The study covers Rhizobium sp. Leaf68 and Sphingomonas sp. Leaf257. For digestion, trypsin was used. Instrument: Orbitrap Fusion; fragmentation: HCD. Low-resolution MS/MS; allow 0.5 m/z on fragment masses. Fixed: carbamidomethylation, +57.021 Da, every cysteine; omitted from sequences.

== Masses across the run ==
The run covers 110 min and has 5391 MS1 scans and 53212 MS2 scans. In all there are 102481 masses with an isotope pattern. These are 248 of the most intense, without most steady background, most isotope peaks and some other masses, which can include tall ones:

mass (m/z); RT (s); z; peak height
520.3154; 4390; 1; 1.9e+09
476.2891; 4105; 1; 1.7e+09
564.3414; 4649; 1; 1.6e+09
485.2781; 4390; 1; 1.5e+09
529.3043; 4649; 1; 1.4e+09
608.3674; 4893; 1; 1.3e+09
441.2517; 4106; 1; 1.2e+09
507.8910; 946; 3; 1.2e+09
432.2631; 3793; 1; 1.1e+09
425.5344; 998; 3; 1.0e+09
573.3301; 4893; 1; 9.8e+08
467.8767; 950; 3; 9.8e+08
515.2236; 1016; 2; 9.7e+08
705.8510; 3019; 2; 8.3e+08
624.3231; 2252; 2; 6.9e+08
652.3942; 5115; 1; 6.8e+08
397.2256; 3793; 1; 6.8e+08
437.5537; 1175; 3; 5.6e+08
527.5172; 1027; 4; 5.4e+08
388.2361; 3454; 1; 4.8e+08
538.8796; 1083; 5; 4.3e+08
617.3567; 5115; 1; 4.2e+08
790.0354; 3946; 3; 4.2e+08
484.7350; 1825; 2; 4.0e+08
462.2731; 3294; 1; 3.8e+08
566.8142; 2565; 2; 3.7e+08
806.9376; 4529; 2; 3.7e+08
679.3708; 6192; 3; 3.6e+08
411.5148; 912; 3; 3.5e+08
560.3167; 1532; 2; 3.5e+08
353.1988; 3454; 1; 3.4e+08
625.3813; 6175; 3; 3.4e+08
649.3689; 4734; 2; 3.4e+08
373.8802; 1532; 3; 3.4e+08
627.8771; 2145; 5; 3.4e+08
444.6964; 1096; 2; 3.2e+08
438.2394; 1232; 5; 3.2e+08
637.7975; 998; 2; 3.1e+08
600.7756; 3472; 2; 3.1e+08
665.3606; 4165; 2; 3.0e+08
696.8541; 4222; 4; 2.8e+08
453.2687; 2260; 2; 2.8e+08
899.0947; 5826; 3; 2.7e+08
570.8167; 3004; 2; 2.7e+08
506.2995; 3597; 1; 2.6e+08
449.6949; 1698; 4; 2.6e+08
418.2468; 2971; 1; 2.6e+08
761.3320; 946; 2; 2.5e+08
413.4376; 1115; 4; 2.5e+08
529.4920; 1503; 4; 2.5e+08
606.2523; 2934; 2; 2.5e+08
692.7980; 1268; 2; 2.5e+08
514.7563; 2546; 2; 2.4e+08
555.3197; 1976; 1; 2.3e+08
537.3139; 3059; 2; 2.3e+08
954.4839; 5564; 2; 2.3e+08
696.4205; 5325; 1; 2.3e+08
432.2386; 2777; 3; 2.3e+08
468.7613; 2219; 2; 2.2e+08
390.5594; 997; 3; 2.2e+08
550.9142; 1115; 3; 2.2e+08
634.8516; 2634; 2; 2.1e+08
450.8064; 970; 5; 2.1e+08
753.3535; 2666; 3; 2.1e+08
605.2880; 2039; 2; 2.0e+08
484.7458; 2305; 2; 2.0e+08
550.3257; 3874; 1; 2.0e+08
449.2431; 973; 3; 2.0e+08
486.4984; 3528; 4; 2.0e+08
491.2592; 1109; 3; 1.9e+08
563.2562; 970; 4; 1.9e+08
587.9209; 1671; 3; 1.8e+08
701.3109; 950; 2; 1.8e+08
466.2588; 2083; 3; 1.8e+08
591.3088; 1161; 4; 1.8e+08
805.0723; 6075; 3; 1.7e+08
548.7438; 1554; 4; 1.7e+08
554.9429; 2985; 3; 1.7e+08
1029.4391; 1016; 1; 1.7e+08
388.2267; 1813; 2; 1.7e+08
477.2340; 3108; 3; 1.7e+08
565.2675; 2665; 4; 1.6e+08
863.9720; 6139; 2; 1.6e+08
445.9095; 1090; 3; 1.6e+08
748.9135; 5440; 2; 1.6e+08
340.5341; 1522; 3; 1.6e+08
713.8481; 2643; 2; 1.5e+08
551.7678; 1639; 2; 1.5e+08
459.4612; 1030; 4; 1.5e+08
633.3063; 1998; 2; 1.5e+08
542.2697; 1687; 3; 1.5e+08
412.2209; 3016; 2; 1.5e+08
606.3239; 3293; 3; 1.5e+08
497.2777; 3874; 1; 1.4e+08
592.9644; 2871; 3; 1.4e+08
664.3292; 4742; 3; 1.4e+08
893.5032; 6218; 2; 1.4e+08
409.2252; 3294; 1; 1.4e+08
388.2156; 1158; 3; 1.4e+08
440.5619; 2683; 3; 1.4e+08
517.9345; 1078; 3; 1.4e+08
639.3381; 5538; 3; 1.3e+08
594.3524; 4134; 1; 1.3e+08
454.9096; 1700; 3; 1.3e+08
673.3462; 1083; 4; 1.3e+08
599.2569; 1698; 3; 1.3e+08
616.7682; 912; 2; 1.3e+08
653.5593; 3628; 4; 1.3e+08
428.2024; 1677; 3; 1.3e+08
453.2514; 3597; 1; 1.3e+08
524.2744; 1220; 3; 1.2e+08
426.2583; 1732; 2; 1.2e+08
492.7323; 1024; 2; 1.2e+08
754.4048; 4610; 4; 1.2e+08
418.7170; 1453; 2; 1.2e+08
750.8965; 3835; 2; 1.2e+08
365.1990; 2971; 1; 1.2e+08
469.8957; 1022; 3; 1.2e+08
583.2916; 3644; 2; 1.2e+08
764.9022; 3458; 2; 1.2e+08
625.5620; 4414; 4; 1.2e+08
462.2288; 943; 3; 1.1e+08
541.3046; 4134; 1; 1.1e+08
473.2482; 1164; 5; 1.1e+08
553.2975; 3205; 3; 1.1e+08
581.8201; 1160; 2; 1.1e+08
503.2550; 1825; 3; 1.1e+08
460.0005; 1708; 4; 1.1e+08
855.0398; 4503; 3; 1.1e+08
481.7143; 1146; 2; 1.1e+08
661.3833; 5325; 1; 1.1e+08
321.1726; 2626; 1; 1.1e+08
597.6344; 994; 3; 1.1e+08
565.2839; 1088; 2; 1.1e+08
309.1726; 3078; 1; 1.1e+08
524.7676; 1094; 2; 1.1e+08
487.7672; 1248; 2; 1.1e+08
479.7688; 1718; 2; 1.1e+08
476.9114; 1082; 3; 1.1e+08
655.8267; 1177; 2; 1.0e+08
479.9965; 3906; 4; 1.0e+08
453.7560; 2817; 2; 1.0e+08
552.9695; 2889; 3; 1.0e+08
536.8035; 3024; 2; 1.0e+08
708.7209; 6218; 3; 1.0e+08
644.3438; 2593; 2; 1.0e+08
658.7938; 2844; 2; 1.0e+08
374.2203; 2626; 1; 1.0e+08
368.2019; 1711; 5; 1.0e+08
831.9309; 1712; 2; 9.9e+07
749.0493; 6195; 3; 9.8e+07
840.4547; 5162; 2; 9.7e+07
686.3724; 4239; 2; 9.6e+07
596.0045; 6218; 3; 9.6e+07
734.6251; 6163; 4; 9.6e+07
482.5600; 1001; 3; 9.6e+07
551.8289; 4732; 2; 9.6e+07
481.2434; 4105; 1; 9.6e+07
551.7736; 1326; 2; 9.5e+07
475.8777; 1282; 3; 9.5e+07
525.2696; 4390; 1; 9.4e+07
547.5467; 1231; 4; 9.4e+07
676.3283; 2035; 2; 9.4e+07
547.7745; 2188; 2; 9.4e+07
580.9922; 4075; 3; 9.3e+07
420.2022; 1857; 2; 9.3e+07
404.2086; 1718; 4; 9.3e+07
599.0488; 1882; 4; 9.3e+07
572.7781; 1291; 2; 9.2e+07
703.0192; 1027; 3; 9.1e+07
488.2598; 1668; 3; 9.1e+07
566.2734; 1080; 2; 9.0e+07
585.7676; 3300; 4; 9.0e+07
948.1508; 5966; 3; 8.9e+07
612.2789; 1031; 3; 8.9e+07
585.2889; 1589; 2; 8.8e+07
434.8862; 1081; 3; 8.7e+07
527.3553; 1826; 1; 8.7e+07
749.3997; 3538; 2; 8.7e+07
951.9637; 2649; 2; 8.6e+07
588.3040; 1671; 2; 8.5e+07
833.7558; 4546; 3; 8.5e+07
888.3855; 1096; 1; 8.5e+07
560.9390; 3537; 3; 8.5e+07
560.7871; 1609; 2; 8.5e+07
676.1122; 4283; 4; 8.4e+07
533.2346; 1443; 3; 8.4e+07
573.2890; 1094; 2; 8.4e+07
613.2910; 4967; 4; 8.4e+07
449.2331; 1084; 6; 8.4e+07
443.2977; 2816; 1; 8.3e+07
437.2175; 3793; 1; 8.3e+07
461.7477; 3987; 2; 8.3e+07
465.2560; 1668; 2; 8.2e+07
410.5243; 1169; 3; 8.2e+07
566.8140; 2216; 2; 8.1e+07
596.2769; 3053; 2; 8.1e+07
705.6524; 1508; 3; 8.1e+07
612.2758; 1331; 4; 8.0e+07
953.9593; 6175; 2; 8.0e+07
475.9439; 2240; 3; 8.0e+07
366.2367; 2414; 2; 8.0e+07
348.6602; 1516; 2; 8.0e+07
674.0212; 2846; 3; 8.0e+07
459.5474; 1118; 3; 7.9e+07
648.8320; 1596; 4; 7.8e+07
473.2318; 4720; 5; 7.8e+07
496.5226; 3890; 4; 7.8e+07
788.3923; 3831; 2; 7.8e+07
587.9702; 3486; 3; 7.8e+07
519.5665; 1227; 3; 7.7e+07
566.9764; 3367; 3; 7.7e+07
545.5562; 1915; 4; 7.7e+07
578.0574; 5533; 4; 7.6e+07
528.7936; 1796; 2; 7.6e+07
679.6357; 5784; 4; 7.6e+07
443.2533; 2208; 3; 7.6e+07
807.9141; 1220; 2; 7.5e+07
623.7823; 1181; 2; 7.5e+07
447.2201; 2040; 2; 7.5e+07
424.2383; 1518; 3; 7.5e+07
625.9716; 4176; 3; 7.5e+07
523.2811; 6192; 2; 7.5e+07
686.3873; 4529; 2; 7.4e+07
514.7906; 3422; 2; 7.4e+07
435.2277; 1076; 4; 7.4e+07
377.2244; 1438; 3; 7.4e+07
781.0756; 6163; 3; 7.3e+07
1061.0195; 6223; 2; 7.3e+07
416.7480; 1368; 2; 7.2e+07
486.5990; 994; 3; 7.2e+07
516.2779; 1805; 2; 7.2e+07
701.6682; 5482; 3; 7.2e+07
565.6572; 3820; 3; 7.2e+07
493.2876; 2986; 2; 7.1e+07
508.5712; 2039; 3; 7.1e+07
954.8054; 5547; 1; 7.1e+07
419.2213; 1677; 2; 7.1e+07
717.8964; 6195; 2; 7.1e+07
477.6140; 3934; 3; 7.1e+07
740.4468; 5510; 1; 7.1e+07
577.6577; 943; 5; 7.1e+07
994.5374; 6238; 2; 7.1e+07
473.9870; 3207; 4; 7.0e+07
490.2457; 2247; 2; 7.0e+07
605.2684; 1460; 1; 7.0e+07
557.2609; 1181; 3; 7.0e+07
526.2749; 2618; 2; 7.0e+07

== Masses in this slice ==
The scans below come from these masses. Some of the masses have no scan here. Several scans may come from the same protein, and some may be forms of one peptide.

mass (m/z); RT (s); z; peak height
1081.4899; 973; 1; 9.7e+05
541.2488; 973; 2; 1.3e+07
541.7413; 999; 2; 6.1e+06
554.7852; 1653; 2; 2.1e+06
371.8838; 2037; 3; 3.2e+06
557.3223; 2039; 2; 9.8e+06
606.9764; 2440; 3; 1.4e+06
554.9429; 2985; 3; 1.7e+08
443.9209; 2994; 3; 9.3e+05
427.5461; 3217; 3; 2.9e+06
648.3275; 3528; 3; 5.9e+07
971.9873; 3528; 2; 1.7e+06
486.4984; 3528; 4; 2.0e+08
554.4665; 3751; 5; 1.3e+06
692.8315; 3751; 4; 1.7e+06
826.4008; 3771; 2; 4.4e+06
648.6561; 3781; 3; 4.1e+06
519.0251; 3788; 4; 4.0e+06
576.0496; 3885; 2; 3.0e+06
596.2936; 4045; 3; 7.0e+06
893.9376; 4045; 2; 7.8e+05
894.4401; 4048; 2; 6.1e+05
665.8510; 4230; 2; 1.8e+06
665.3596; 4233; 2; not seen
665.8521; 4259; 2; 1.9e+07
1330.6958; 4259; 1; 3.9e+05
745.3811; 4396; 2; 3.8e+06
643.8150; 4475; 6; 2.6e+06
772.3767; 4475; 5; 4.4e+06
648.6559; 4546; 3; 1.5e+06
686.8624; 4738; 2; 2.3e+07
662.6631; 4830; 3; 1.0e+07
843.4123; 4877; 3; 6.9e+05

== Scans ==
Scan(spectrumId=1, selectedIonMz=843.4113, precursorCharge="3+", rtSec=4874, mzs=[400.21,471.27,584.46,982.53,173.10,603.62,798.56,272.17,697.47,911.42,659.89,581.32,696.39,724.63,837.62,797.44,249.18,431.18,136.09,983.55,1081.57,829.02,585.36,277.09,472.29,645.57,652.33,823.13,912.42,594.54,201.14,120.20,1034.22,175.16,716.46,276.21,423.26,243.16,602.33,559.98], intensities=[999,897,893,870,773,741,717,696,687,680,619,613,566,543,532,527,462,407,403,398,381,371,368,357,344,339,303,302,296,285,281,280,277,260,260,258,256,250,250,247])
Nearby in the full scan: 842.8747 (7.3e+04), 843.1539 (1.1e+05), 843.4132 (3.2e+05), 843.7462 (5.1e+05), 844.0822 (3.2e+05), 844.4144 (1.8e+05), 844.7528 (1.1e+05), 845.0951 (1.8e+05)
Putative IDs:
1. SLNFVCRDVNLEVANTDSAFTR (high, 99%)
From: Phosphoribosylformylglycinamidine synthase subunit PurQ (purQ, A0A7Y7QV84, Sphingomonas sanguinis)
Ion assignments:
- y1+, 175.16
- y2+, 276.21
- y3+, 423.26
- y5+, 581.32
- y6+, 696.39
- y7+, 797.44
- y8+, 911.42
- y9+, 982.53
- y10+, 1081.57
- y18++, 1034.22
- b2+, 201.14
- b11++, 659.89
- b12++, 724.63
- b10-H2O++, 594.54
- a2+, 173.10
- y16+++ or b10++, 603.62
- p-H2O+++, 837.62
- imm(F), 120.20
- y8+ 13C, 912.42
- y9+ 13C, 983.55

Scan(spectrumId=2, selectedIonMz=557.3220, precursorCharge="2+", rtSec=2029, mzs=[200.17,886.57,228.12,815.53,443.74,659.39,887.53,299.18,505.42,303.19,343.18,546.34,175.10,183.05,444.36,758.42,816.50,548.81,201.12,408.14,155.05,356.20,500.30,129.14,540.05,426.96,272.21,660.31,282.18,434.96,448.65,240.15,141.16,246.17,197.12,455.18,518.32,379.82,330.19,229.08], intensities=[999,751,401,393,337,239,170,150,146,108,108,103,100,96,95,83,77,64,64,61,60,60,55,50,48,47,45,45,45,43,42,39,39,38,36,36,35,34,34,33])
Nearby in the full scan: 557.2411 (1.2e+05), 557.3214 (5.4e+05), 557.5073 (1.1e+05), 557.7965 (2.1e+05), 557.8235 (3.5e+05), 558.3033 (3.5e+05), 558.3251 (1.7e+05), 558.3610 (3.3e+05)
Putative IDs:
1. NIAGVLNEKR (high, 99%)
From: Phosphoribosylformylglycinamidine synthase subunit PurQ (purQ, A0A7Y7QV84, Sphingomonas sanguinis)
Ion assignments:
- y1+, 175.10
- y2+, 303.19
- y4+, 546.34
- y5+, 659.39
- y5++, 330.19
- y6+, 758.42
- y6++, 379.82
- y7+, 815.53
- y8+, 886.57
- y8++, 443.74
- y9++, 500.30
- b2+, 228.12
- b3+, 299.18
- b4+, 356.20
- b5+, 455.18
- b3-NH3+, 282.18
- a2+, 200.17
- y5+ 13C, 660.31
- y7+ 13C, 816.50
- y8+ 13C, 887.53

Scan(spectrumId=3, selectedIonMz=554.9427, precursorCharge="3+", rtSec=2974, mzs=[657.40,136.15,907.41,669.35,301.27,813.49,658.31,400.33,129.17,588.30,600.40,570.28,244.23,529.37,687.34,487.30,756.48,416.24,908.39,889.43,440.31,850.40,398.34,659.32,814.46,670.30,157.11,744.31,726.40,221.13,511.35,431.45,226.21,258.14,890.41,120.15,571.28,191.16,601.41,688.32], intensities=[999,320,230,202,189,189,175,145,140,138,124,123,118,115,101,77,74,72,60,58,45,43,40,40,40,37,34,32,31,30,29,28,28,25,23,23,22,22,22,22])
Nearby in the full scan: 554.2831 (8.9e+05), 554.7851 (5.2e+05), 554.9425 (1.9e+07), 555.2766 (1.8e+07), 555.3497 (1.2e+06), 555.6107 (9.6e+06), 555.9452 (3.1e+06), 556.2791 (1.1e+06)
Putative IDs: unassigned

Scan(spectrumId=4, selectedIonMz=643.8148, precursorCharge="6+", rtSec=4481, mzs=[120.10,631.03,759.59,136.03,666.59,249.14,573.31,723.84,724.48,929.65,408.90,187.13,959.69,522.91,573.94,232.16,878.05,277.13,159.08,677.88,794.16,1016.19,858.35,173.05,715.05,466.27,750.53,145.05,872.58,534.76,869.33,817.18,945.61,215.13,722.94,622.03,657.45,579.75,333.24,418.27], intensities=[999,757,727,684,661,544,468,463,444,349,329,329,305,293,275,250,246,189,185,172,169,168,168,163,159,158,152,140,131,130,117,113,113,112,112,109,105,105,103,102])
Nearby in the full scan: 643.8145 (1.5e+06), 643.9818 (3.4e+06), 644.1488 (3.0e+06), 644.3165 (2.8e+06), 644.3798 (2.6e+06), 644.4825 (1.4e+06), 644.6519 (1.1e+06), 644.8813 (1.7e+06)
Putative IDs:
1. LYEQGETIRIPVAHHDGNYFADADTLDRLEGEGR (fairly high, 90%)
From: Phosphoribosylformylglycinamidine synthase subunit PurQ (purQ, A0A7Y7QV84, Sphingomonas sanguinis)
Ion assignments:
- y2+, 232.16
- y4+, 418.27
- y7++, 408.90
- y8++, 466.27
- y9++, 522.91
- y11++, 631.03
- y12++, 666.59
- y13++, 723.84
- y14++, 759.59
- b2+, 277.13
- b18++, 1016.19
- b18+++, 677.88
- y2-NH3+, 215.13
- a2+, 249.14
- b5-H2O+ or y10++, 573.31
- imm(F), 120.10
- imm(Y), 136.03

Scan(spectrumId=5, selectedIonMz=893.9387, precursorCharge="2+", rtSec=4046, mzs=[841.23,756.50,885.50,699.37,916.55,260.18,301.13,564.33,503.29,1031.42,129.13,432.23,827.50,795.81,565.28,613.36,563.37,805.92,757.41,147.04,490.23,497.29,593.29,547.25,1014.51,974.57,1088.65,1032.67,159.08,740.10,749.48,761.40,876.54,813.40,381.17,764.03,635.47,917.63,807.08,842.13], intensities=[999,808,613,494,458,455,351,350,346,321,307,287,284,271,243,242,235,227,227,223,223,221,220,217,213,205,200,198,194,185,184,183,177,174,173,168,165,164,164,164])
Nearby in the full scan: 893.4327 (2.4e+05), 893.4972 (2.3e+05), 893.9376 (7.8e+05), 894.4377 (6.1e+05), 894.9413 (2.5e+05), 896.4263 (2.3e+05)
Putative IDs:
1. WNNFHNFAPGVAGDLK (high, 99%)
From: Opacity protein (NS319_16645, A0A147HSQ1, Sphingomonas sanguinis)
Ion assignments:
- y1+, 147.04
- y2+, 260.18
- y4+, 432.23
- y5+, 503.29
- y8+, 756.50
- y9+, 827.50
- y10+, 974.57
- y11+, 1088.65
- y12++, 613.36
- b2+, 301.13
- b5+, 699.37
- b6+, 813.40
- b8+, 1031.42
- b10++, 593.29
- y1-H2O+, 129.13
- b8-NH3+, 1014.51
- y8+ 13C, 757.41

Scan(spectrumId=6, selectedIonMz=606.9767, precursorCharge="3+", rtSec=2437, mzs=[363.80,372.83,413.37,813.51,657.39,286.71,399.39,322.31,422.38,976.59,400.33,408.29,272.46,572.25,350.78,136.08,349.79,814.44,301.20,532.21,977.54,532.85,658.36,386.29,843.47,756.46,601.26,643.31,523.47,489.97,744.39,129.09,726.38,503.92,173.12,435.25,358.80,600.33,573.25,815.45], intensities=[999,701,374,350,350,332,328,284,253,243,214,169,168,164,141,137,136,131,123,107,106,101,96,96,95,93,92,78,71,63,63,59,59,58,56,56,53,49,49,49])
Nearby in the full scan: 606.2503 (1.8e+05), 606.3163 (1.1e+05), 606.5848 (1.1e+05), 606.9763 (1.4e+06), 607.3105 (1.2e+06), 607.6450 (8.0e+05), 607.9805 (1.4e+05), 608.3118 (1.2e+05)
Putative IDs: no confident match

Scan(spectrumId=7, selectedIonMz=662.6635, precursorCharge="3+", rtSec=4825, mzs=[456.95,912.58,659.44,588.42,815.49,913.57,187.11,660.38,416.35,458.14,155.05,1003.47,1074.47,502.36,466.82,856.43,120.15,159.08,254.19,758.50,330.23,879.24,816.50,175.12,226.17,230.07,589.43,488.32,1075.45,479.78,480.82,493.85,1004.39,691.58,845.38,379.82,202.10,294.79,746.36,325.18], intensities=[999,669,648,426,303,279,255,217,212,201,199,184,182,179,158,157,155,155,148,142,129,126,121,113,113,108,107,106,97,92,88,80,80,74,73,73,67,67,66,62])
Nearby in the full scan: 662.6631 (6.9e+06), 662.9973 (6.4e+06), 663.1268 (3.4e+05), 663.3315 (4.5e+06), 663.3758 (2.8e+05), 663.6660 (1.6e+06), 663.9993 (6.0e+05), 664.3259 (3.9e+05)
Putative IDs:
1. [+43.0058]-WNNFHNFAPGVAGDLKR (fairly high, 90%)
From: Opacity protein (NS319_16645, A0A147HSQ1, Sphingomonas sanguinis)
Ion assignments:
- y1+, 175.12
- y3+, 416.35
- y5+, 588.42
- y5++, 294.79
- y6+, 659.44
- y6++, 330.23
- y7+, 758.50
- y7++, 379.82
- y8+, 815.49
- y9+, 912.58
- y9++, 456.95
- y13++, 691.58
- y16++, 879.24
- b1+, 230.07
- b6+, 856.43
- b7+, 1003.47
- b7++, 502.36
- b8+, 1074.47
- a1+, 202.10
- imm(F), 120.15
- imm(W), 159.08
- y5+ 13C, 589.43
- y6+ 13C, 660.38
- y8+ 13C, 816.50
- y9+ 13C, 913.57
- b7+ 13C, 1004.39
- b8+ 13C, 1075.45

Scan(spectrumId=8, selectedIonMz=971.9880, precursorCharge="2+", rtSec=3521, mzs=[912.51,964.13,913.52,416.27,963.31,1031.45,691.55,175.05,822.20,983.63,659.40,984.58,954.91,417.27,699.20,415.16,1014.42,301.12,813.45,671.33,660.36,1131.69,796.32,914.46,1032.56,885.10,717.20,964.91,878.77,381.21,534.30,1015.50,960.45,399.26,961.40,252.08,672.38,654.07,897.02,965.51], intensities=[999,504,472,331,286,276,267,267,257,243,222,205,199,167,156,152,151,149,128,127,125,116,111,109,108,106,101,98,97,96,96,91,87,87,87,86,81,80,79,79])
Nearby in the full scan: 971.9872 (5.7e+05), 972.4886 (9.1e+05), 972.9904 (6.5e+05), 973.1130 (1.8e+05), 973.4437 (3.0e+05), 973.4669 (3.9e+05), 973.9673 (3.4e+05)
Compared with scan 7, the neutral mass is about 43.01 Da lighter. Recurring here: scan 7's y1+, y3+, y6+, y9+ and y13++. Shifted by that mass: scan 7's b7+ to 960.45, b8+ to 1031.45.
Putative IDs:
1. WNNFHNFAPGVAGDLKR (high, 99%)
From: Opacity protein (NS319_16645, A0A147HSQ1, Sphingomonas sanguinis)
Ion assignments:
- y1+, 175.05
- y3+, 416.27
- y6+, 659.40
- y9+, 912.51
- y10+, 983.63
- y13++, 691.55
- y15++, 822.20
- b2+, 301.12
- b3+, 415.16
- b5+, 699.20
- b7+, 960.45
- b8+, 1031.45
- b16++, 885.10
- y10-H2O+, 965.51
- b6-NH3+, 796.32
- b8-NH3+, 1014.42
- a4+, 534.30
- a5+, 671.33
- y3-NH3+ or y8-H2O++, 399.26
- p-H2O++, 963.31
- y6+ 13C, 660.36
- y9+ 13C, 913.52
- b8-NH3+ 13C, 1015.50
- b8+ 13C, 1032.56

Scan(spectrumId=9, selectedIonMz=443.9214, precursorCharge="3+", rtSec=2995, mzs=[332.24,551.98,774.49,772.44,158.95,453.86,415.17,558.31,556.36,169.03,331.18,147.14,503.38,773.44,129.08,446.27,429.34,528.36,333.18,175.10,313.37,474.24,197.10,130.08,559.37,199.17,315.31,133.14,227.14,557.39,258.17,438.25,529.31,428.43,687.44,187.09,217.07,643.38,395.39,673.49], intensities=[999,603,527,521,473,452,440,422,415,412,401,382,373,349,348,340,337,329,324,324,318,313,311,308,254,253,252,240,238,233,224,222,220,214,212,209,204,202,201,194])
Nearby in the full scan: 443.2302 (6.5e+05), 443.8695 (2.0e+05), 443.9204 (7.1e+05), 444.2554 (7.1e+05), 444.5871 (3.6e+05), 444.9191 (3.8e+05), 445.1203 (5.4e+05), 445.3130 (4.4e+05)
Putative IDs: none found

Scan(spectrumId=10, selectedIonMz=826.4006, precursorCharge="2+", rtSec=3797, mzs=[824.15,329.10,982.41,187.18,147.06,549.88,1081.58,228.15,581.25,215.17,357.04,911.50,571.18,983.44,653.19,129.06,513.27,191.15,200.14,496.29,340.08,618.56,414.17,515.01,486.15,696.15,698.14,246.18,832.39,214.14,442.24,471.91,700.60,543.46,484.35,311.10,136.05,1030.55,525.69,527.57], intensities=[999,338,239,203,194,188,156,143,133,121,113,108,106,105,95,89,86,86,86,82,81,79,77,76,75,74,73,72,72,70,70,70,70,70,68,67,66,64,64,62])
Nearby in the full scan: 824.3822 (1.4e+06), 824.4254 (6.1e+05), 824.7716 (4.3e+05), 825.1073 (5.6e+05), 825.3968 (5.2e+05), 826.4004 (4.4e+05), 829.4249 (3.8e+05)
Relative to scan 1, this peptide measures about 876.43 Da lighter. The peaks in common include scan 1's y5+, y6+, y8+, y9+ and y10+.
Putative IDs:
1. DVNLEVANTDSAFTR (high, 99%)
From: Phosphoribosylformylglycinamidine synthase subunit PurQ (purQ, A0A7Y7QV84, Sphingomonas sanguinis)
Ion assignments:
- y5+, 581.25
- y6+, 696.15
- y8+, 911.50
- y9+, 982.41
- y10+, 1081.58
- b2+, 215.17
- b3+, 329.10
- b4+, 442.24
- b5+, 571.18
- b3-H2O+, 311.10
- b6-NH3+, 653.19
- a2+, 187.18
- a4+, 414.17
- y9+ 13C, 983.44

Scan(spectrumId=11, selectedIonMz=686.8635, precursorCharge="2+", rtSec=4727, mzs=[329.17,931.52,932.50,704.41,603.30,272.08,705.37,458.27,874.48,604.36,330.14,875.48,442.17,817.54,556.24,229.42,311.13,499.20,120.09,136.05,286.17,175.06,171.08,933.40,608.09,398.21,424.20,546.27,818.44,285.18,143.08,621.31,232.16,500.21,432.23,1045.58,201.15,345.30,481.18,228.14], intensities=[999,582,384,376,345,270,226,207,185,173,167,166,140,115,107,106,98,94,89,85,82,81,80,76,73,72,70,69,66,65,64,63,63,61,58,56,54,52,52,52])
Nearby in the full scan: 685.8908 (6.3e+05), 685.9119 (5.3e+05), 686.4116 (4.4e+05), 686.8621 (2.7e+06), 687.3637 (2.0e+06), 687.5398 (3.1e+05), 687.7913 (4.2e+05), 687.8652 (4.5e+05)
Putative IDs:
1. [+43.0058]-DIGLGGLTGNSGLR (medium, 80%)
2. something else (very low, 20%)
From: Opacity protein (NS319_16645, A0A147HSQ1, Sphingomonas sanguinis), if the peptide is right
Ion assignments:
- y1+, 175.06
- y3+, 345.30
- y4+, 432.23
- y5+, 546.27
- y6+, 603.30
- y7+, 704.41
- y8+, 817.54
- y9+, 874.48
- y10+, 931.52
- y13++, 608.09
- b2+, 272.08
- b3+, 329.17
- b4+, 442.17
- b5+, 499.20
- b6+, 556.24
- b3-H2O+, 311.13
- b4-H2O+, 424.20
- b5-H2O+, 481.18
- y6+ 13C, 604.36
- y7+ 13C, 705.37
- y8+ 13C, 818.44
- y10+ 13C, 932.50

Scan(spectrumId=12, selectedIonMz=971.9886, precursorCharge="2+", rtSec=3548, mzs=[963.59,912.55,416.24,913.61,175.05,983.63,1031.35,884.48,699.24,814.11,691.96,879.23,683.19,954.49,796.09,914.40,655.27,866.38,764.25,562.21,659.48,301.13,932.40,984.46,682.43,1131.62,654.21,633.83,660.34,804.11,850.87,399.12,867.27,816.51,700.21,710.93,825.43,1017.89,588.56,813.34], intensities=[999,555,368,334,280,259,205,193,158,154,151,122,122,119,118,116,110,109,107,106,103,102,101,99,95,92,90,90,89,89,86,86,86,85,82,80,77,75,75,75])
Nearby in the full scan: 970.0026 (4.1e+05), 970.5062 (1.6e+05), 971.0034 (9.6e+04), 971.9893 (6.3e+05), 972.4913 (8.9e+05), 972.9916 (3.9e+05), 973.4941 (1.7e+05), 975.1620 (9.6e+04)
Same precursor as scan 8 and at about the same time. The peaks in common include that scan's b2+, b5+, b8+, y1+, y3+, y6+, y9+ and y10+.
Putative IDs:
1. WNNFHNFAPGVAGDLKR (high, 99%)
From: Opacity protein (NS319_16645, A0A147HSQ1, Sphingomonas sanguinis)
Ion assignments:
- y1+, 175.05
- y3+, 416.24
- y5+, 588.56
- y6+, 659.48
- y9+, 912.55
- y10+, 983.63
- b2+, 301.13
- b4+, 562.21
- b5+, 699.24
- b6+, 813.34
- b8+, 1031.35
- a7+, 932.40
- b5+ 13C, 700.21
- y9+ 13C, 913.61
- y10+ 13C, 984.46

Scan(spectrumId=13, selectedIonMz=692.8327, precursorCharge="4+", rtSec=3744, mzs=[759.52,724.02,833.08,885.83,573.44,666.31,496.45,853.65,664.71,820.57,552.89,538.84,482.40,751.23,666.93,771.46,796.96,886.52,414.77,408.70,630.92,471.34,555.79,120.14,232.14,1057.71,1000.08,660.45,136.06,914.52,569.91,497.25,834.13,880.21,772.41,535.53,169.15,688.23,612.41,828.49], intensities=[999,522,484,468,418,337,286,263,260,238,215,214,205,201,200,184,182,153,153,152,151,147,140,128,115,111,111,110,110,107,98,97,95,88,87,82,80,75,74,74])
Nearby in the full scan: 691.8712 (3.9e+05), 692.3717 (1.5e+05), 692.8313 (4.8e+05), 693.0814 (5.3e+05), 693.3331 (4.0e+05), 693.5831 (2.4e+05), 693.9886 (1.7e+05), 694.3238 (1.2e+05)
Compared with scan 4, this peptide measures about 1089.54 Da lighter. Recurring here: that scan's y2+, y7++, y11++, y12++, y13++ and y14++. Moved by the same mass, divided by the ion's charge: that scan's b18++ to 471.34 (b9++ here).
Putative IDs:
1. IPVAHHDGNYFADADTLDRLEGEGR (high, 99%)
From: Phosphoribosylformylglycinamidine synthase subunit PurQ (purQ, A0A7Y7QV84, Sphingomonas sanguinis)
Ion assignments:
- y2+, 232.14
- y6+, 660.45
- y7++, 408.70
- y10++, 573.44
- y11++, 630.92
- y12++, 666.31
- y13++, 724.02
- y14++, 759.52
- y15++, 833.08
- y15+++, 555.79
- y18++, 1000.08
- y19++, 1057.71
- y21+++, 796.96
- y22+++, 820.57
- y24+++, 885.83
- b9++, 471.34
- b10++, 552.89
- y16++ or y8-NH3+, 914.52
- p-H2O++++, 688.23
- imm(F), 120.14
- imm(Y), 136.06

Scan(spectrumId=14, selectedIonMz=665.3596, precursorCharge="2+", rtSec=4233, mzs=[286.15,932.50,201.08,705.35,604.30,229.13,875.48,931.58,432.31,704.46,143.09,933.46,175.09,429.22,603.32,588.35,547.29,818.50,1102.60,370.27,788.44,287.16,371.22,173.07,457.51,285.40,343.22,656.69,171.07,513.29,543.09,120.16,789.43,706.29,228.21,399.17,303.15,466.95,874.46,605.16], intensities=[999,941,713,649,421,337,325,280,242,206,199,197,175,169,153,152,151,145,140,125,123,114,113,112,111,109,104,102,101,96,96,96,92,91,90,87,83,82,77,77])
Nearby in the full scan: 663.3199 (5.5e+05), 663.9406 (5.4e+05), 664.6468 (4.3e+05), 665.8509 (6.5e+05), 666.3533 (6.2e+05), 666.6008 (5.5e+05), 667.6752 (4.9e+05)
Putative IDs:
1. DIGLGGLTGNSGLR (high, 99%)
From: Opacity protein (NS319_16645, A0A147HSQ1, Sphingomonas sanguinis)
Ion assignments:
- y1+, 175.09
- y4+, 432.31
- y6+, 603.32
- y7+, 704.46
- y9+, 874.46
- y10+, 931.58
- b2+, 229.13
- b3+, 286.15
- b4+, 399.17
- b6+, 513.29
- a2+, 201.08
- p-H2O++, 656.69

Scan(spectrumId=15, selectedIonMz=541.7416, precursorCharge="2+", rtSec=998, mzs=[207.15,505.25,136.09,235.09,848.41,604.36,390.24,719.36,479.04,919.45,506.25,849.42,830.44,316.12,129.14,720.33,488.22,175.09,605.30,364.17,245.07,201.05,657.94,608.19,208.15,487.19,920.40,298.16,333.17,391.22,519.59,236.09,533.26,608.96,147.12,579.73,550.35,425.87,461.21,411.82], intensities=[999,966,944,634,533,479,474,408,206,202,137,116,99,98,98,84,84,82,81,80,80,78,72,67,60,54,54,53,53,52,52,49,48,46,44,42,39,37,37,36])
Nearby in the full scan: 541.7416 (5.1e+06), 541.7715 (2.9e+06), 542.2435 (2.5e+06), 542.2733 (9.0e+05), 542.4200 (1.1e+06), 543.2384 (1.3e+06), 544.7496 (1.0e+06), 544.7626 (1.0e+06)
Putative IDs:
1. YAEDVN[+0.9840]GSAR (high, 98%)
From: Phosphoribosylformylglycinamidine synthase subunit PurQ (purQ, A0A7Y7QV84, Sphingomonas sanguinis)
Ion assignments:
- y1+, 175.09
- y3+, 333.17
- y4+, 390.24
- y5+, 505.25
- y6+, 604.36
- y7+, 719.36
- y8+, 848.41
- y9+, 919.45
- b2+, 235.09
- b3+, 364.17
- b4+, 479.04
- y3-NH3+, 316.12
- y5-H2O+, 487.19
- y5-NH3+, 488.22
- y8-H2O+, 830.44
- b4-H2O+, 461.21
- a2+, 207.15
- a5+, 550.35
- y4+ 13C, 391.22
- y5+ 13C, 506.25
- y6+ 13C, 605.30
- y7+ 13C, 720.33
- y8+ 13C, 849.42
- y9+ 13C, 920.40

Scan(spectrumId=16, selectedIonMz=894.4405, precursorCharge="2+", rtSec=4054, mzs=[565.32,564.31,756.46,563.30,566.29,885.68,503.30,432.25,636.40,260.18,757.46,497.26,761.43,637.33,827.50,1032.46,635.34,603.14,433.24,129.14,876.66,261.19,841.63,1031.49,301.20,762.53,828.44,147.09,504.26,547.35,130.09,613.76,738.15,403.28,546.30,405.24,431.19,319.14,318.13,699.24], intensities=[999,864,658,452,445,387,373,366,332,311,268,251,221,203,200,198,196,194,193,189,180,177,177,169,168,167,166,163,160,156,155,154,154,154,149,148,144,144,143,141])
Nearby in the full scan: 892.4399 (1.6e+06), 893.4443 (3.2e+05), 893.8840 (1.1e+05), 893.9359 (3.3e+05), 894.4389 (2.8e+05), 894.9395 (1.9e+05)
Putative IDs:
1. WNNFHNFAPGVAGDLK selected as M+1 (high, 99%)
From: Opacity protein (NS319_16645, A0A147HSQ1, Sphingomonas sanguinis)
Ion assignments:
- y1+, 147.09
- y2+, 260.18
- y4+, 432.25
- y5+, 503.30
- y8+, 756.46
- y9+, 827.50
- b2+, 301.20
- b5+, 699.24
- b8+, 1031.49
- y1-H2O+, 129.14
- y5+ 13C, 504.26
- y8+ 13C, 757.46

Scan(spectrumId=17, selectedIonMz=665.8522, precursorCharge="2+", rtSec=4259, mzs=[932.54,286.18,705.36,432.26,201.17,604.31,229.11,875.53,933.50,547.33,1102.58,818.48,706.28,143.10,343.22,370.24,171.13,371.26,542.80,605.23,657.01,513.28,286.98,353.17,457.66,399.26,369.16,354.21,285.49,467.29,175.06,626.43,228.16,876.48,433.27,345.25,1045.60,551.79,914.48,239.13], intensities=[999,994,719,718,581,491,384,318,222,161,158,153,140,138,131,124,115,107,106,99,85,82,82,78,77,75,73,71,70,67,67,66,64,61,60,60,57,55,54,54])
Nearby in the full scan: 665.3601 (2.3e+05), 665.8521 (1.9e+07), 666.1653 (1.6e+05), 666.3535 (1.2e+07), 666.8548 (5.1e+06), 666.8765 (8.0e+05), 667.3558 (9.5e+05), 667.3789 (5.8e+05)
Relative to scan 14, this peptide measures about 0.99 Da heavier. The peaks in common include that scan's b2+, b3+, b4+, b6+, y1+ and y4+.
Putative IDs:
1. DIGLGGLTGN[+0.9840]SGLR (high, 98%)
From: Opacity protein (NS319_16645, A0A147HSQ1, Sphingomonas sanguinis)
Ion assignments:
- y1+, 175.06
- y3+, 345.25
- y4+, 432.26
- y5+, 547.33
- y6+, 604.31
- y7+, 705.36
- y7++, 353.17
- y8+, 818.48
- y9+, 875.53
- y10+, 932.54
- y11+, 1045.60
- y12+, 1102.58
- y12++, 551.79
- b2+, 229.11
- b3+, 286.18
- b4+, 399.26
- b6+, 513.28
- b7+, 626.43
- y10-H2O+, 914.48
- y12-H2O++, 542.80
- a2+, 201.17
- p-H2O++, 657.01
- y4+ 13C, 433.27
- y6+ 13C, 605.23
- y7+ 13C, 706.28
- y9+ 13C, 876.48
- y10+ 13C, 933.50

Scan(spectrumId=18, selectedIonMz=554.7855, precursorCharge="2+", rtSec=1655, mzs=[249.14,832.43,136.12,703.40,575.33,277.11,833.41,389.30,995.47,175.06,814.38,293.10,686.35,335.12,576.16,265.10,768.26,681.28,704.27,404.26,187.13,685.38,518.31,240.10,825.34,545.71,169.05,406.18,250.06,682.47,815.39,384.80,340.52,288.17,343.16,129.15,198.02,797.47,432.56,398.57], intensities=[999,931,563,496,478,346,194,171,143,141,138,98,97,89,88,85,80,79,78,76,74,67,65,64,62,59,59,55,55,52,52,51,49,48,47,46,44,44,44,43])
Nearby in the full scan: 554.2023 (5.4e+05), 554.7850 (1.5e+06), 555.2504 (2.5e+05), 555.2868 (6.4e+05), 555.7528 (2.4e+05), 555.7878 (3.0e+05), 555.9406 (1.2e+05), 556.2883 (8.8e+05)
Putative IDs:
1. LYEQGETIR (high, 99%)
From: Phosphoribosylformylglycinamidine synthase subunit PurQ (purQ, A0A7Y7QV84, Sphingomonas sanguinis)
Ion assignments:
- y1+, 175.06
- y2+, 288.17
- y3+, 389.30
- y4+, 518.31
- y5+, 575.33
- y6+, 703.40
- y7+, 832.43
- y8+, 995.47
- b2+, 277.11
- b3+, 406.18
- y6-H2O+, 685.38
- y6-NH3+, 686.35
- y6-H2O++, 343.16
- y7-H2O+, 814.38
- a2+, 249.14
- p-H2O++, 545.71
- imm(Y), 136.12
- y5+ 13C, 576.16
- y6+ 13C, 704.27
- y7+ 13C, 833.41

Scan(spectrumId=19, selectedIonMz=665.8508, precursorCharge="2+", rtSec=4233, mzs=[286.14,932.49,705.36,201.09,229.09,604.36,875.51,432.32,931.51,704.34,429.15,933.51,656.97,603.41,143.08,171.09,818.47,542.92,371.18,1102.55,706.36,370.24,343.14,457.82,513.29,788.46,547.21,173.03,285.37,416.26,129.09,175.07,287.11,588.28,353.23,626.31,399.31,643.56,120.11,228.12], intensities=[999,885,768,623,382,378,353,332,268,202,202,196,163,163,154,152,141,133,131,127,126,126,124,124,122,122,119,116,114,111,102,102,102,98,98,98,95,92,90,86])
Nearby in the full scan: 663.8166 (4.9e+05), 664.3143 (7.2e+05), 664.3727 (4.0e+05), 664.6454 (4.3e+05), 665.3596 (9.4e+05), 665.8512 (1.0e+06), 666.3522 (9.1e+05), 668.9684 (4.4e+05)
The same precursor as scan 17 and at about the same time. The peaks in common include that scan's y5+, y6+, y7+, y7++, y8+, y9+, y10+ and y12+.
Putative IDs:
1. DIGLGGLTGN[+0.9840]SGLR (fairly high, 95%)
From: Opacity protein (NS319_16645, A0A147HSQ1, Sphingomonas sanguinis)
Ion assignments:
- y1+, 175.07
- y4+, 432.32
- y5+, 547.21
- y6+, 604.36
- y7+, 705.36
- y7++, 353.23
- y8+, 818.47
- y9+, 875.51
- y10+, 932.49
- y12+, 1102.55
- b2+, 229.09
- b3+, 286.14
- b4+, 399.31
- b6+, 513.29
- b7+, 626.31
- y12-H2O++, 542.92
- a2+, 201.09
- a4+, 371.18
- p-H2O++, 656.97
- y7+ 13C, 706.36
- y10+ 13C, 933.51

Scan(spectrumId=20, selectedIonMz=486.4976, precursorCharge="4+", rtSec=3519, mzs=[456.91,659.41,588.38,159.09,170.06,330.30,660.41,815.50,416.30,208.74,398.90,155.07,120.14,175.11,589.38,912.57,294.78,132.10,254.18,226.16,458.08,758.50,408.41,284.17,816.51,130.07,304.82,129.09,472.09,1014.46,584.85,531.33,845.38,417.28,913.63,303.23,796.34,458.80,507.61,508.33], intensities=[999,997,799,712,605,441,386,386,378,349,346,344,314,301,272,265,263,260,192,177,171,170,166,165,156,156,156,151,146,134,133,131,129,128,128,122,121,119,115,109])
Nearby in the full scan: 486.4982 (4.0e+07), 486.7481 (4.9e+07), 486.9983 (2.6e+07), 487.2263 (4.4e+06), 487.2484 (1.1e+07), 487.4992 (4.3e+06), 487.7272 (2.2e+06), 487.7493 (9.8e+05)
The same neutral mass as scan 8, in a different charge state and at about the same time. The peaks in common include scan 8's y1+, y3+, y6+ and y9+.
Putative IDs:
1. WNNFHNFAPGVAGDLKR (high, 99%)
From: Opacity protein (NS319_16645, A0A147HSQ1, Sphingomonas sanguinis)
Ion assignments:
- y1+, 175.11
- y2+, 303.23
- y3+, 416.30
- y3++, 208.74
- y4+, 531.33
- y5+, 588.38
- y5++, 294.78
- y6+, 659.41
- y6++, 330.30
- y7+, 758.50
- y8+, 815.50
- y8++, 408.41
- y9+, 912.57
- y9++, 456.91
- y9+++, 304.82
- b2-NH3+, 284.17
- b6-NH3+, 796.34
- b8-NH3+, 1014.46
- imm(F), 120.14
- imm(W), 159.09
- y3+ 13C, 417.28
- y5+ 13C, 589.38
- y6+ 13C, 660.41
- y8+ 13C, 816.51
- y9+ 13C, 913.63

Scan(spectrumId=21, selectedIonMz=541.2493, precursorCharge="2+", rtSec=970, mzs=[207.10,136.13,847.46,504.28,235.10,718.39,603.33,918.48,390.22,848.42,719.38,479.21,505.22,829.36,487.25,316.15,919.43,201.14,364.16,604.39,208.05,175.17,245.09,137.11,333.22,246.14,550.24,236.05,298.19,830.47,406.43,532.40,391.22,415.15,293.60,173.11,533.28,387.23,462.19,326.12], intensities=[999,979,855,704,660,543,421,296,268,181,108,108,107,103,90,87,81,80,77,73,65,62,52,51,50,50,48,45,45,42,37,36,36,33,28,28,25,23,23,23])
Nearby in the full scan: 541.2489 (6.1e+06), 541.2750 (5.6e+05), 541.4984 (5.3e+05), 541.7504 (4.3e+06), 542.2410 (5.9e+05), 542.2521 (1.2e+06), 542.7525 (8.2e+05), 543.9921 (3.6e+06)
Compared with scan 15, this peptide measures about 0.98 Da lighter. Recurring here: scan 15's b2+, b3+, b4+, y1+, y3+ and y4+.
Putative IDs:
1. YAEDVNGSAR (high, 99%)
From: Phosphoribosylformylglycinamidine synthase subunit PurQ (purQ, A0A7Y7QV84, Sphingomonas sanguinis)
Ion assignments:
- y1+, 175.17
- y2+, 246.14
- y3+, 333.22
- y4+, 390.22
- y5+, 504.28
- y6+, 603.33
- y7+, 718.39
- y8+, 847.46
- y9+, 918.48
- b2+, 235.10
- b3+, 364.16
- b4+, 479.21
- y3-NH3+, 316.15
- y5-NH3+, 487.25
- y8-H2O+, 829.36
- b4-NH3+, 462.19
- a2+, 207.10
- a5+, 550.24
- p-H2O++, 532.40
- y4+ 13C, 391.22
- y5+ 13C, 505.22
- y6+ 13C, 604.39
- y7+ 13C, 719.38
- y8+ 13C, 848.42
- y9+ 13C, 919.43

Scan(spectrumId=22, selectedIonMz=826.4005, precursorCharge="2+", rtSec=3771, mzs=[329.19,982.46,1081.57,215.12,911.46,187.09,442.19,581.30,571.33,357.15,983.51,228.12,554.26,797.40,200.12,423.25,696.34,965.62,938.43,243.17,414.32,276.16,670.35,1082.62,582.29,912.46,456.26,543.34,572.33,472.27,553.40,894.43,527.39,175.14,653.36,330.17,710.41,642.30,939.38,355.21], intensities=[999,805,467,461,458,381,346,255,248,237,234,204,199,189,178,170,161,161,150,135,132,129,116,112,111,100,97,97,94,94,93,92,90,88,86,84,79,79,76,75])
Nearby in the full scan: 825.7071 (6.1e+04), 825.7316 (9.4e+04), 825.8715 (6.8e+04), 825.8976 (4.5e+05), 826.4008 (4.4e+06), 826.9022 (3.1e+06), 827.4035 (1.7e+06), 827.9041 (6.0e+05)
The same precursor as scan 10 and at about the same time. The peaks in common include that scan's b3+, b4+, b5+, y5+, y6+, y8+, y9+ and y10+.
Putative IDs:
1. DVNLEVANTDSAFTR (high, 99%)
From: Phosphoribosylformylglycinamidine synthase subunit PurQ (purQ, A0A7Y7QV84, Sphingomonas sanguinis)
Ion assignments:
- y1+, 175.14
- y2+, 276.16
- y3+, 423.25
- y5+, 581.30
- y6+, 696.34
- y7+, 797.40
- y8+, 911.46
- y8++, 456.26
- y9+, 982.46
- y10+, 1081.57
- b2+, 215.12
- b3+, 329.19
- b4+, 442.19
- b5+, 571.33
- b6+, 670.35
- y8-NH3+, 894.43
- y13-H2O++, 710.41
- b5-H2O+, 553.40
- b5-NH3+, 554.26
- b6-NH3+, 653.36
- b9-H2O+, 938.43
- a2+, 187.09
- a4+, 414.32
- a5+, 543.34
- a6+, 642.30
- b5+ 13C, 572.33
- y5+ 13C, 582.29
- y8+ 13C, 912.46
- y9+ 13C, 983.51
- y10+ 13C, 1082.62

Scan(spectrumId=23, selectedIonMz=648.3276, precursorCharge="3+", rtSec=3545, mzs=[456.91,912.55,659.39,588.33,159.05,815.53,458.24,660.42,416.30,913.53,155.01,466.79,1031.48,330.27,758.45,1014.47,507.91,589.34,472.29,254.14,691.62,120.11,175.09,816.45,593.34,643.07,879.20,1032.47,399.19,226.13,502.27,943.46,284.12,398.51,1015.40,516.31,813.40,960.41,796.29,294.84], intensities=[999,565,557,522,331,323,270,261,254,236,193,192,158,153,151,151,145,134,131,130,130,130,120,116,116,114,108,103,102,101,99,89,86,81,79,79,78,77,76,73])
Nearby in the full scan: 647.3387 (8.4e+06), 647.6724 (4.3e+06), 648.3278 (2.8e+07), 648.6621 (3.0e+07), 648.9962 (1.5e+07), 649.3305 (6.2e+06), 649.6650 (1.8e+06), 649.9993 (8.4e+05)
Same neutral mass as scan 20, at another charge and at about the same time. Shared peaks include that scan's y5+, y5++, y6+, y6++, y7+, y8+, y9+ and y9++.
Putative IDs:
1. WNNFHNFAPGVAGDLKR (high, 99%)
From: Opacity protein (NS319_16645, A0A147HSQ1, Sphingomonas sanguinis)
Ion assignments:
- y1+, 175.09
- y3+, 416.30
- y5+, 588.33
- y5++, 294.84
- y6+, 659.39
- y6++, 330.27
- y7+, 758.45
- y8+, 815.53
- y9+, 912.55
- y9++, 456.91
- y13++, 691.62
- y16++, 879.20
- b6+, 813.40
- b7+, 960.41
- b8+, 1031.48
- b8++, 516.31
- b10++, 593.34
- b11++, 643.07
- b2-NH3+, 284.12
- b6-NH3+, 796.29
- b7-NH3+, 943.46
- b8-NH3+, 1014.47
- y8-H2O++ or y3-NH3+, 399.19
- imm(F), 120.11
- imm(W), 159.05
- y5+ 13C, 589.34
- y6+ 13C, 660.42
- y8+ 13C, 816.45
- y9+ 13C, 913.53
- b8-NH3+ 13C, 1015.40
- b8+ 13C, 1032.47

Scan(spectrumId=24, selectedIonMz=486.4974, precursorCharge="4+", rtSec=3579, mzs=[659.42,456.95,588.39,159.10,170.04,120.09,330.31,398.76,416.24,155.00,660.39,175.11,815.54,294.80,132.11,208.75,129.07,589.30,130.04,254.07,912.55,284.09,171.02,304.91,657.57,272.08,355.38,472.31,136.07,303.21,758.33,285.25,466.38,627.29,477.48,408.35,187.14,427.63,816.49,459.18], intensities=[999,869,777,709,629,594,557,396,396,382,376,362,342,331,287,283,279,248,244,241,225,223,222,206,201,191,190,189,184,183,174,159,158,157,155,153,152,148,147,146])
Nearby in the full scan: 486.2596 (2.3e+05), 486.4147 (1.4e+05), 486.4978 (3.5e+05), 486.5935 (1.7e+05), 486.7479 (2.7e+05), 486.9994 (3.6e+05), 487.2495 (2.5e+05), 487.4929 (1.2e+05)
The same neutral mass as scan 23, in a different charge state. Recurring here: scan 23's y3+, y5+, y5++, y6+, y6++, y8+, y9+ and y9++.
Putative IDs:
1. WNNFHNFAPGVAGDLKR (high, 99%)
From: Opacity protein (NS319_16645, A0A147HSQ1, Sphingomonas sanguinis)
Ion assignments:
- y1+, 175.11
- y2+, 303.21
- y3+, 416.24
- y3++, 208.75
- y5+, 588.39
- y5++, 294.80
- y6+, 659.42
- y6++, 330.31
- y8+, 815.54
- y8++, 408.35
- y9+, 912.55
- y9++, 456.95
- y9+++, 304.91
- b2-NH3+, 284.09
- imm(F), 120.09
- imm(W), 159.10
- y5+ 13C, 589.30
- y6+ 13C, 660.39
- y8+ 13C, 816.49

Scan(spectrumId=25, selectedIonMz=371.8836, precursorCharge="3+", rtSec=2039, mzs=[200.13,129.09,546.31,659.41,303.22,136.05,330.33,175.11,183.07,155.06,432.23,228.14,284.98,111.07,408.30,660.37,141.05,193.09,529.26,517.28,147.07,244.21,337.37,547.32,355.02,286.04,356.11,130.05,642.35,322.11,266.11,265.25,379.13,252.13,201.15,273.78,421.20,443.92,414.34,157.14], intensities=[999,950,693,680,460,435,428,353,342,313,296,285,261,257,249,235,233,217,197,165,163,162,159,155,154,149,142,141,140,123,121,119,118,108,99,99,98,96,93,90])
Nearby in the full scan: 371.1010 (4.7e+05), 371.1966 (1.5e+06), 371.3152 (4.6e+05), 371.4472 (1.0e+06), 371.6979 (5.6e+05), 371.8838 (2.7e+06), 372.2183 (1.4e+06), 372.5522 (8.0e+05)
The same neutral mass as scan 2, in a different charge state and at about the same time. The peaks in common include that scan's y1+, y2+, y4+, y5+, y5++ and y8++.
Putative IDs:
1. NIAGVLNEKR (high, 99%)
From: Phosphoribosylformylglycinamidine synthase subunit PurQ (purQ, A0A7Y7QV84, Sphingomonas sanguinis)
Ion assignments:
- y1+, 175.11
- y2+, 303.22
- y3+, 432.23
- y4+, 546.31
- y4++, 273.78
- y5+, 659.41
- y5++, 330.33
- y7++, 408.30
- y8++, 443.92
- b6++, 284.98
- y1-H2O+, 157.14
- y4-NH3+, 529.26
- y5-NH3+, 642.35
- a2+, 200.13
- b2+ or b5++, 228.14
- y4+ 13C, 547.32
- y5+ 13C, 660.37

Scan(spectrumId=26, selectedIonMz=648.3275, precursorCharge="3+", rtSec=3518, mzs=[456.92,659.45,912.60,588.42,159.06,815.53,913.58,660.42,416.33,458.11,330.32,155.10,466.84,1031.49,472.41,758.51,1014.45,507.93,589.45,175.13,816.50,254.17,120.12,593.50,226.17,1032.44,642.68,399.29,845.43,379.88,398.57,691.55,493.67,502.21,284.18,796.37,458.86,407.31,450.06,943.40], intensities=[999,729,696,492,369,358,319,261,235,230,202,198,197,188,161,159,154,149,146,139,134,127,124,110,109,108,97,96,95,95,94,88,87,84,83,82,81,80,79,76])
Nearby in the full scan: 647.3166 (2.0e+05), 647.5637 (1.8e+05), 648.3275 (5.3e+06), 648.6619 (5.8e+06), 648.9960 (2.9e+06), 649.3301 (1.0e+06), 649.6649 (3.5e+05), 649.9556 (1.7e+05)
The same neutral mass as scan 24, at another charge. Shared peaks include that scan's y1+, y3+, y5+, y6+, y6++, y8+, y9+ and y9++.
Putative IDs:
1. WNNFHNFAPGVAGDLKR (high, 99%)
From: Opacity protein (NS319_16645, A0A147HSQ1, Sphingomonas sanguinis)
Ion assignments:
- y1+, 175.13
- y3+, 416.33
- y5+, 588.42
- y6+, 659.45
- y6++, 330.32
- y7+, 758.51
- y7++, 379.88
- y8+, 815.53
- y9+, 912.60
- y9++, 456.92
- y13++, 691.55
- b6++, 407.31
- b8+, 1031.49
- b10++, 593.50
- b2-NH3+, 284.18
- b6-NH3+, 796.37
- b7-NH3+, 943.40
- b8-NH3+, 1014.45
- y3-NH3+ or y8-H2O++, 399.29
- imm(F), 120.12
- imm(W), 159.06
- y5+ 13C, 589.45
- y6+ 13C, 660.42
- y8+ 13C, 816.50
- y9+ 13C, 913.58
- b8+ 13C, 1032.44

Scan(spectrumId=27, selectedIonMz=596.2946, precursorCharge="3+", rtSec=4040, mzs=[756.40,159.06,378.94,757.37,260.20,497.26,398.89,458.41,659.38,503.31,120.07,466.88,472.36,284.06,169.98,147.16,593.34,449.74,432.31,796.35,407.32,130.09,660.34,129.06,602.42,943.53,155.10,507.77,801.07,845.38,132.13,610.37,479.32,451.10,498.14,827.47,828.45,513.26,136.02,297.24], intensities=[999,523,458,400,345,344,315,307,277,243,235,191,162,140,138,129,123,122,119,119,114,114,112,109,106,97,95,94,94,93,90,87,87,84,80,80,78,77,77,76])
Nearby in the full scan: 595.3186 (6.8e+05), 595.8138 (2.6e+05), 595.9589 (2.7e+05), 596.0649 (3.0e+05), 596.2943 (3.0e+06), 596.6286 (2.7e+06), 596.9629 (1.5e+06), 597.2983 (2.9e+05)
Same neutral mass as scan 5, in a different charge state and at about the same time. Recurring here: scan 5's b10++, y1+, y2+, y4+, y5+, y8+ and y9+.
Putative IDs:
1. WNNFHNFAPGVAGDLK (high, 99%)
From: Opacity protein (NS319_16645, A0A147HSQ1, Sphingomonas sanguinis)
Ion assignments:
- y1+, 147.16
- y2+, 260.20
- y4+, 432.31
- y5+, 503.31
- y6+, 602.42
- y7+, 659.38
- y8+, 756.40
- y8++, 378.94
- y9+, 827.47
- y13+++, 458.41
- y15++, 801.07
- b6++, 407.32
- b10++, 593.34
- y1-H2O+, 129.06
- y1-NH3+, 130.09
- b2-NH3+, 284.06
- b6-NH3+, 796.35
- imm(F), 120.07
- imm(W), 159.06
- y7+ 13C, 660.34
- y8+ 13C, 757.37

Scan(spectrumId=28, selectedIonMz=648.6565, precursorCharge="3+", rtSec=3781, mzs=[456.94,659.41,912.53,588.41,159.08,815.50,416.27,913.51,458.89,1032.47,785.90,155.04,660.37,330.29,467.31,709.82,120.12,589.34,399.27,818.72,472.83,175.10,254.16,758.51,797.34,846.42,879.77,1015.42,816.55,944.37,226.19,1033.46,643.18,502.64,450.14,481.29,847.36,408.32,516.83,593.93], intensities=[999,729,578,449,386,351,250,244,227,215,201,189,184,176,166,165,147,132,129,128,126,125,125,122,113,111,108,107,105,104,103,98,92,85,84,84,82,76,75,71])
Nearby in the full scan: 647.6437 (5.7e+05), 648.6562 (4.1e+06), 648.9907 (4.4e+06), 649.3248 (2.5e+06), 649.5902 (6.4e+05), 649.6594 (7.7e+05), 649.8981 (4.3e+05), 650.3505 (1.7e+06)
Putative IDs:
1. WN[+0.9840]NFHNFAPGVAGDLKR (low, 40%)
2. WNN[+0.9840]FHNFAPGVAGDLKR (low, 40%)
3. WNNFHN[+0.9840]FAPGVAGDLKR (very low, 20%)
From: Opacity protein (NS319_16645, A0A147HSQ1, Sphingomonas sanguinis)
Ion assignments, taking the likeliest candidate:
- y1+, 175.10
- y5+, 588.41
- y6+, 659.41
- y6++, 330.29
- y7+, 758.51
- y8+, 815.50
- y8++, 408.32
- y9+, 912.53
- y9++, 456.94
- y16++, 879.77
- b7++, 481.29
- b8+, 1032.47
- b8++, 516.83
- b10++, 593.93
- b6-NH3+, 797.34
- b7-NH3+, 944.37
- b8-NH3+, 1015.42
- y3-NH3+ or y8-H2O++, 399.27
- y3+ or b3+, 416.27
- imm(F), 120.12
- imm(W), 159.08
- y5+ 13C, 589.34
- y6+ 13C, 660.37
- y8+ 13C, 816.55
- y9+ 13C, 913.51
- b8+ 13C, 1033.46

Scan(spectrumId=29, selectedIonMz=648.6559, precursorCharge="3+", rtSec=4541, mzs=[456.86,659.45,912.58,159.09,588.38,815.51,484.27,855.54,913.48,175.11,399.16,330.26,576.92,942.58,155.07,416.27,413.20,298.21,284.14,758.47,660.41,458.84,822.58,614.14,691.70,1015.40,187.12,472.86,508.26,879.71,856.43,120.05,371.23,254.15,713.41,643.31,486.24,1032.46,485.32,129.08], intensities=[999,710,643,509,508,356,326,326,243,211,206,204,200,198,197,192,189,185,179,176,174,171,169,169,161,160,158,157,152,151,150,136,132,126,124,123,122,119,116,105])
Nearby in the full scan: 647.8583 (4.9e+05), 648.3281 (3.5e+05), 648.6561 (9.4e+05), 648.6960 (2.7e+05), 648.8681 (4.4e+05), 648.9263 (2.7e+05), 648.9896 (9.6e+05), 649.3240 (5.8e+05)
Against scan 12, this peptide measures about 0.98 Da heavier. The peaks in common include that scan's y1+, y3+, y5+, y6+ and y9+.
Putative IDs:
1. WNNFHN[+0.9840]FAPGVAGDLKR (low, 55%)
2. WNN[+0.9840]FHNFAPGVAGDLKR (very low, 35%)
From: Opacity protein (NS319_16645, A0A147HSQ1, Sphingomonas sanguinis)
Ion assignments, taking the likeliest candidate:
- y1+, 175.11
- y3+, 416.27
- y5+, 588.38
- y6+, 659.45
- y6++, 330.26
- y7+, 758.47
- y8+, 815.51
- y9+, 912.58
- y9++, 456.86
- y13++, 691.70
- y15++, 822.58
- y16++, 879.71
- b8+, 1032.46
- b11++, 643.31
- b2-NH3+, 284.14
- b8-NH3+, 1015.40
- imm(F), 120.05
- imm(W), 159.09
- y6+ 13C, 660.41
- y9+ 13C, 913.48

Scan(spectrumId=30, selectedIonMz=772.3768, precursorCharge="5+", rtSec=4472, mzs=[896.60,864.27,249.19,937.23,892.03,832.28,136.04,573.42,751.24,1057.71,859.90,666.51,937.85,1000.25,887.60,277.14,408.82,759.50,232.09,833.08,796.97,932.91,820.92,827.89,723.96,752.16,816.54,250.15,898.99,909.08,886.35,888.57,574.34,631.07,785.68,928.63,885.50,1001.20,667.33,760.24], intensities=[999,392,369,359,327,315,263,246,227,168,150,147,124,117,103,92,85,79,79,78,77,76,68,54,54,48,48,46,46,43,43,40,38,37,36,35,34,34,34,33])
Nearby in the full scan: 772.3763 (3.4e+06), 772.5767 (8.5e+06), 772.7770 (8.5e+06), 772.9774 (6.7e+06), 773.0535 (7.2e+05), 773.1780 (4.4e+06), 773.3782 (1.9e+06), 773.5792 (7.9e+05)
The same neutral mass as scan 4, in a different charge state and at about the same time. The peaks in common include scan 4's b2+, y2+, y7++, y12++, y13++ and y14++.
Putative IDs:
1. LYEQGETIRIPVAHHDGNYFADADTLDRLEGEGR (fairly high, 90%)
From: Phosphoribosylformylglycinamidine synthase subunit PurQ (purQ, A0A7Y7QV84, Sphingomonas sanguinis)
Ion assignments:
- y2+, 232.09
- y7+, 816.54
- y7++, 408.82
- y12++, 666.51
- y13++, 723.96
- y14++, 759.50
- y18++, 1000.25
- y19++, 1057.71
- y20+++, 751.24
- y21+++, 796.97
- b2+, 277.14
- a2+, 249.19
- y10++ or b5-H2O+, 573.42
- imm(Y), 136.04

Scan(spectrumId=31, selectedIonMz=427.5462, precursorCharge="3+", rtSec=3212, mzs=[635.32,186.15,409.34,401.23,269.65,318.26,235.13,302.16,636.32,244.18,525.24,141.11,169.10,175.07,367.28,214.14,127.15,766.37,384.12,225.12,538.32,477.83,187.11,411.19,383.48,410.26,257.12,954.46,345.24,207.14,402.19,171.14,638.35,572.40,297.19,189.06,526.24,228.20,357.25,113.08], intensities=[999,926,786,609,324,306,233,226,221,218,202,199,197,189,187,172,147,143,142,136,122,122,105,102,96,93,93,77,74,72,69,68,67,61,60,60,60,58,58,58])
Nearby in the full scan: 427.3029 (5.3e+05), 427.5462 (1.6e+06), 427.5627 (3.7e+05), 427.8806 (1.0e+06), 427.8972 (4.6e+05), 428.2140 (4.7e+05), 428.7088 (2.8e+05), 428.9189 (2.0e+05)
Putative IDs:
1. NVLGMMPHPER (high, 99%)
From: Phosphoribosylformylglycinamidine synthase subunit PurQ (purQ, A0A7Y7QV84, Sphingomonas sanguinis)
Ion assignments:
- y1+, 175.07
- y3+, 401.23
- y4+, 538.32
- y4++, 269.65
- y5+, 635.32
- y5++, 318.26
- y6+, 766.37
- y8+, 954.46
- y8++, 477.83
- b2+, 214.14
- y9-H2O++, 525.24
- b4-NH3+, 367.28
- a2+, 186.15
- y3+ 13C, 402.19
- y5+ 13C, 636.32

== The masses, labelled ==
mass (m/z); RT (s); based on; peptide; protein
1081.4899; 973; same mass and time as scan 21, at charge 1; YAEDVNGSAR; purQ
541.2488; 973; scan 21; YAEDVNGSAR; purQ
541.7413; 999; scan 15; YAEDVN[+0.9840]GSAR; purQ
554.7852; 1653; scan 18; LYEQGETIR; purQ
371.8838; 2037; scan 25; NIAGVLNEKR; purQ
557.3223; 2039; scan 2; NIAGVLNEKR; purQ
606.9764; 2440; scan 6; no label; -
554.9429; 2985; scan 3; no label; -
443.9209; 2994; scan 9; no label; -
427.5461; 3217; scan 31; NVLGMMPHPER; purQ
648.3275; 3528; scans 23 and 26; WNNFHNFAPGVAGDLKR; Opacity protein (A0A147HSQ1)
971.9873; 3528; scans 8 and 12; WNNFHNFAPGVAGDLKR; Opacity protein (A0A147HSQ1)
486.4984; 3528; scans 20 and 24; WNNFHNFAPGVAGDLKR; Opacity protein (A0A147HSQ1)
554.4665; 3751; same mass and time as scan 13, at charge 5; IPVAHHDGNYFADADTLDRLEGEGR; purQ
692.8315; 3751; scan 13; IPVAHHDGNYFADADTLDRLEGEGR; purQ
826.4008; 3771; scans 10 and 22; DVNLEVANTDSAFTR; purQ
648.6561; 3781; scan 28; WN[+0.9840]NFHNFAPGVAGDLKR (site uncertain); Opacity protein (A0A147HSQ1)
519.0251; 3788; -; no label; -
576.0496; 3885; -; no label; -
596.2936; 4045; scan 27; WNNFHNFAPGVAGDLK; Opacity protein (A0A147HSQ1)
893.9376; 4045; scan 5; WNNFHNFAPGVAGDLK; Opacity protein (A0A147HSQ1)
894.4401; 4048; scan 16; WNNFHNFAPGVAGDLK selected as M+1; Opacity protein (A0A147HSQ1)
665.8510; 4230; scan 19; DIGLGGLTGN[+0.9840]SGLR; Opacity protein (A0A147HSQ1)
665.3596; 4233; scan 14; DIGLGGLTGNSGLR; Opacity protein (A0A147HSQ1)
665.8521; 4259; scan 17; DIGLGGLTGN[+0.9840]SGLR; Opacity protein (A0A147HSQ1)
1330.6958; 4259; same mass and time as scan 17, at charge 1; DIGLGGLTGN[+0.9840]SGLR; Opacity protein (A0A147HSQ1)
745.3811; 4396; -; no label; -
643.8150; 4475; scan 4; LYEQGETIRIPVAHHDGNYFADADTLDRLEGEGR; purQ
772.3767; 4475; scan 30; LYEQGETIRIPVAHHDGNYFADADTLDRLEGEGR; purQ
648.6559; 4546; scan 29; WNNFHN[+0.9840]FAPGVAGDLKR (site uncertain); Opacity protein (A0A147HSQ1)
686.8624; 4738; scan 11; [+43.0058]-DIGLGGLTGNSGLR (uncertain); Opacity protein (A0A147HSQ1), if the peptide is right
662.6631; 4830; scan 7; [+43.0058]-WNNFHNFAPGVAGDLKR; Opacity protein (A0A147HSQ1)
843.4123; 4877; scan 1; SLNFVCRDVNLEVANTDSAFTR; purQ

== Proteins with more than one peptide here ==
- Scans 1, 2, 4, 10, 13, 15, 18, 21, 22, 25, 30 and 31: 8 peptides of Phosphoribosylformylglycinamidine synthase subunit PurQ (purQ, A0A7Y7QV84, Sphingomonas sanguinis). These scans cover residues 108-163 and 168-198 of its 222 residues.
- Scans 5, 7, 8, 12, 14, 16, 17, 19, 20, 23, 24, 26, 27, 28 and 29: 3 peptides of Opacity protein (NS319_16645, A0A147HSQ1, Sphingomonas sanguinis). These scans cover residues 140-156 and 173-186 of its 210 residues. Scan 11 may belong here too.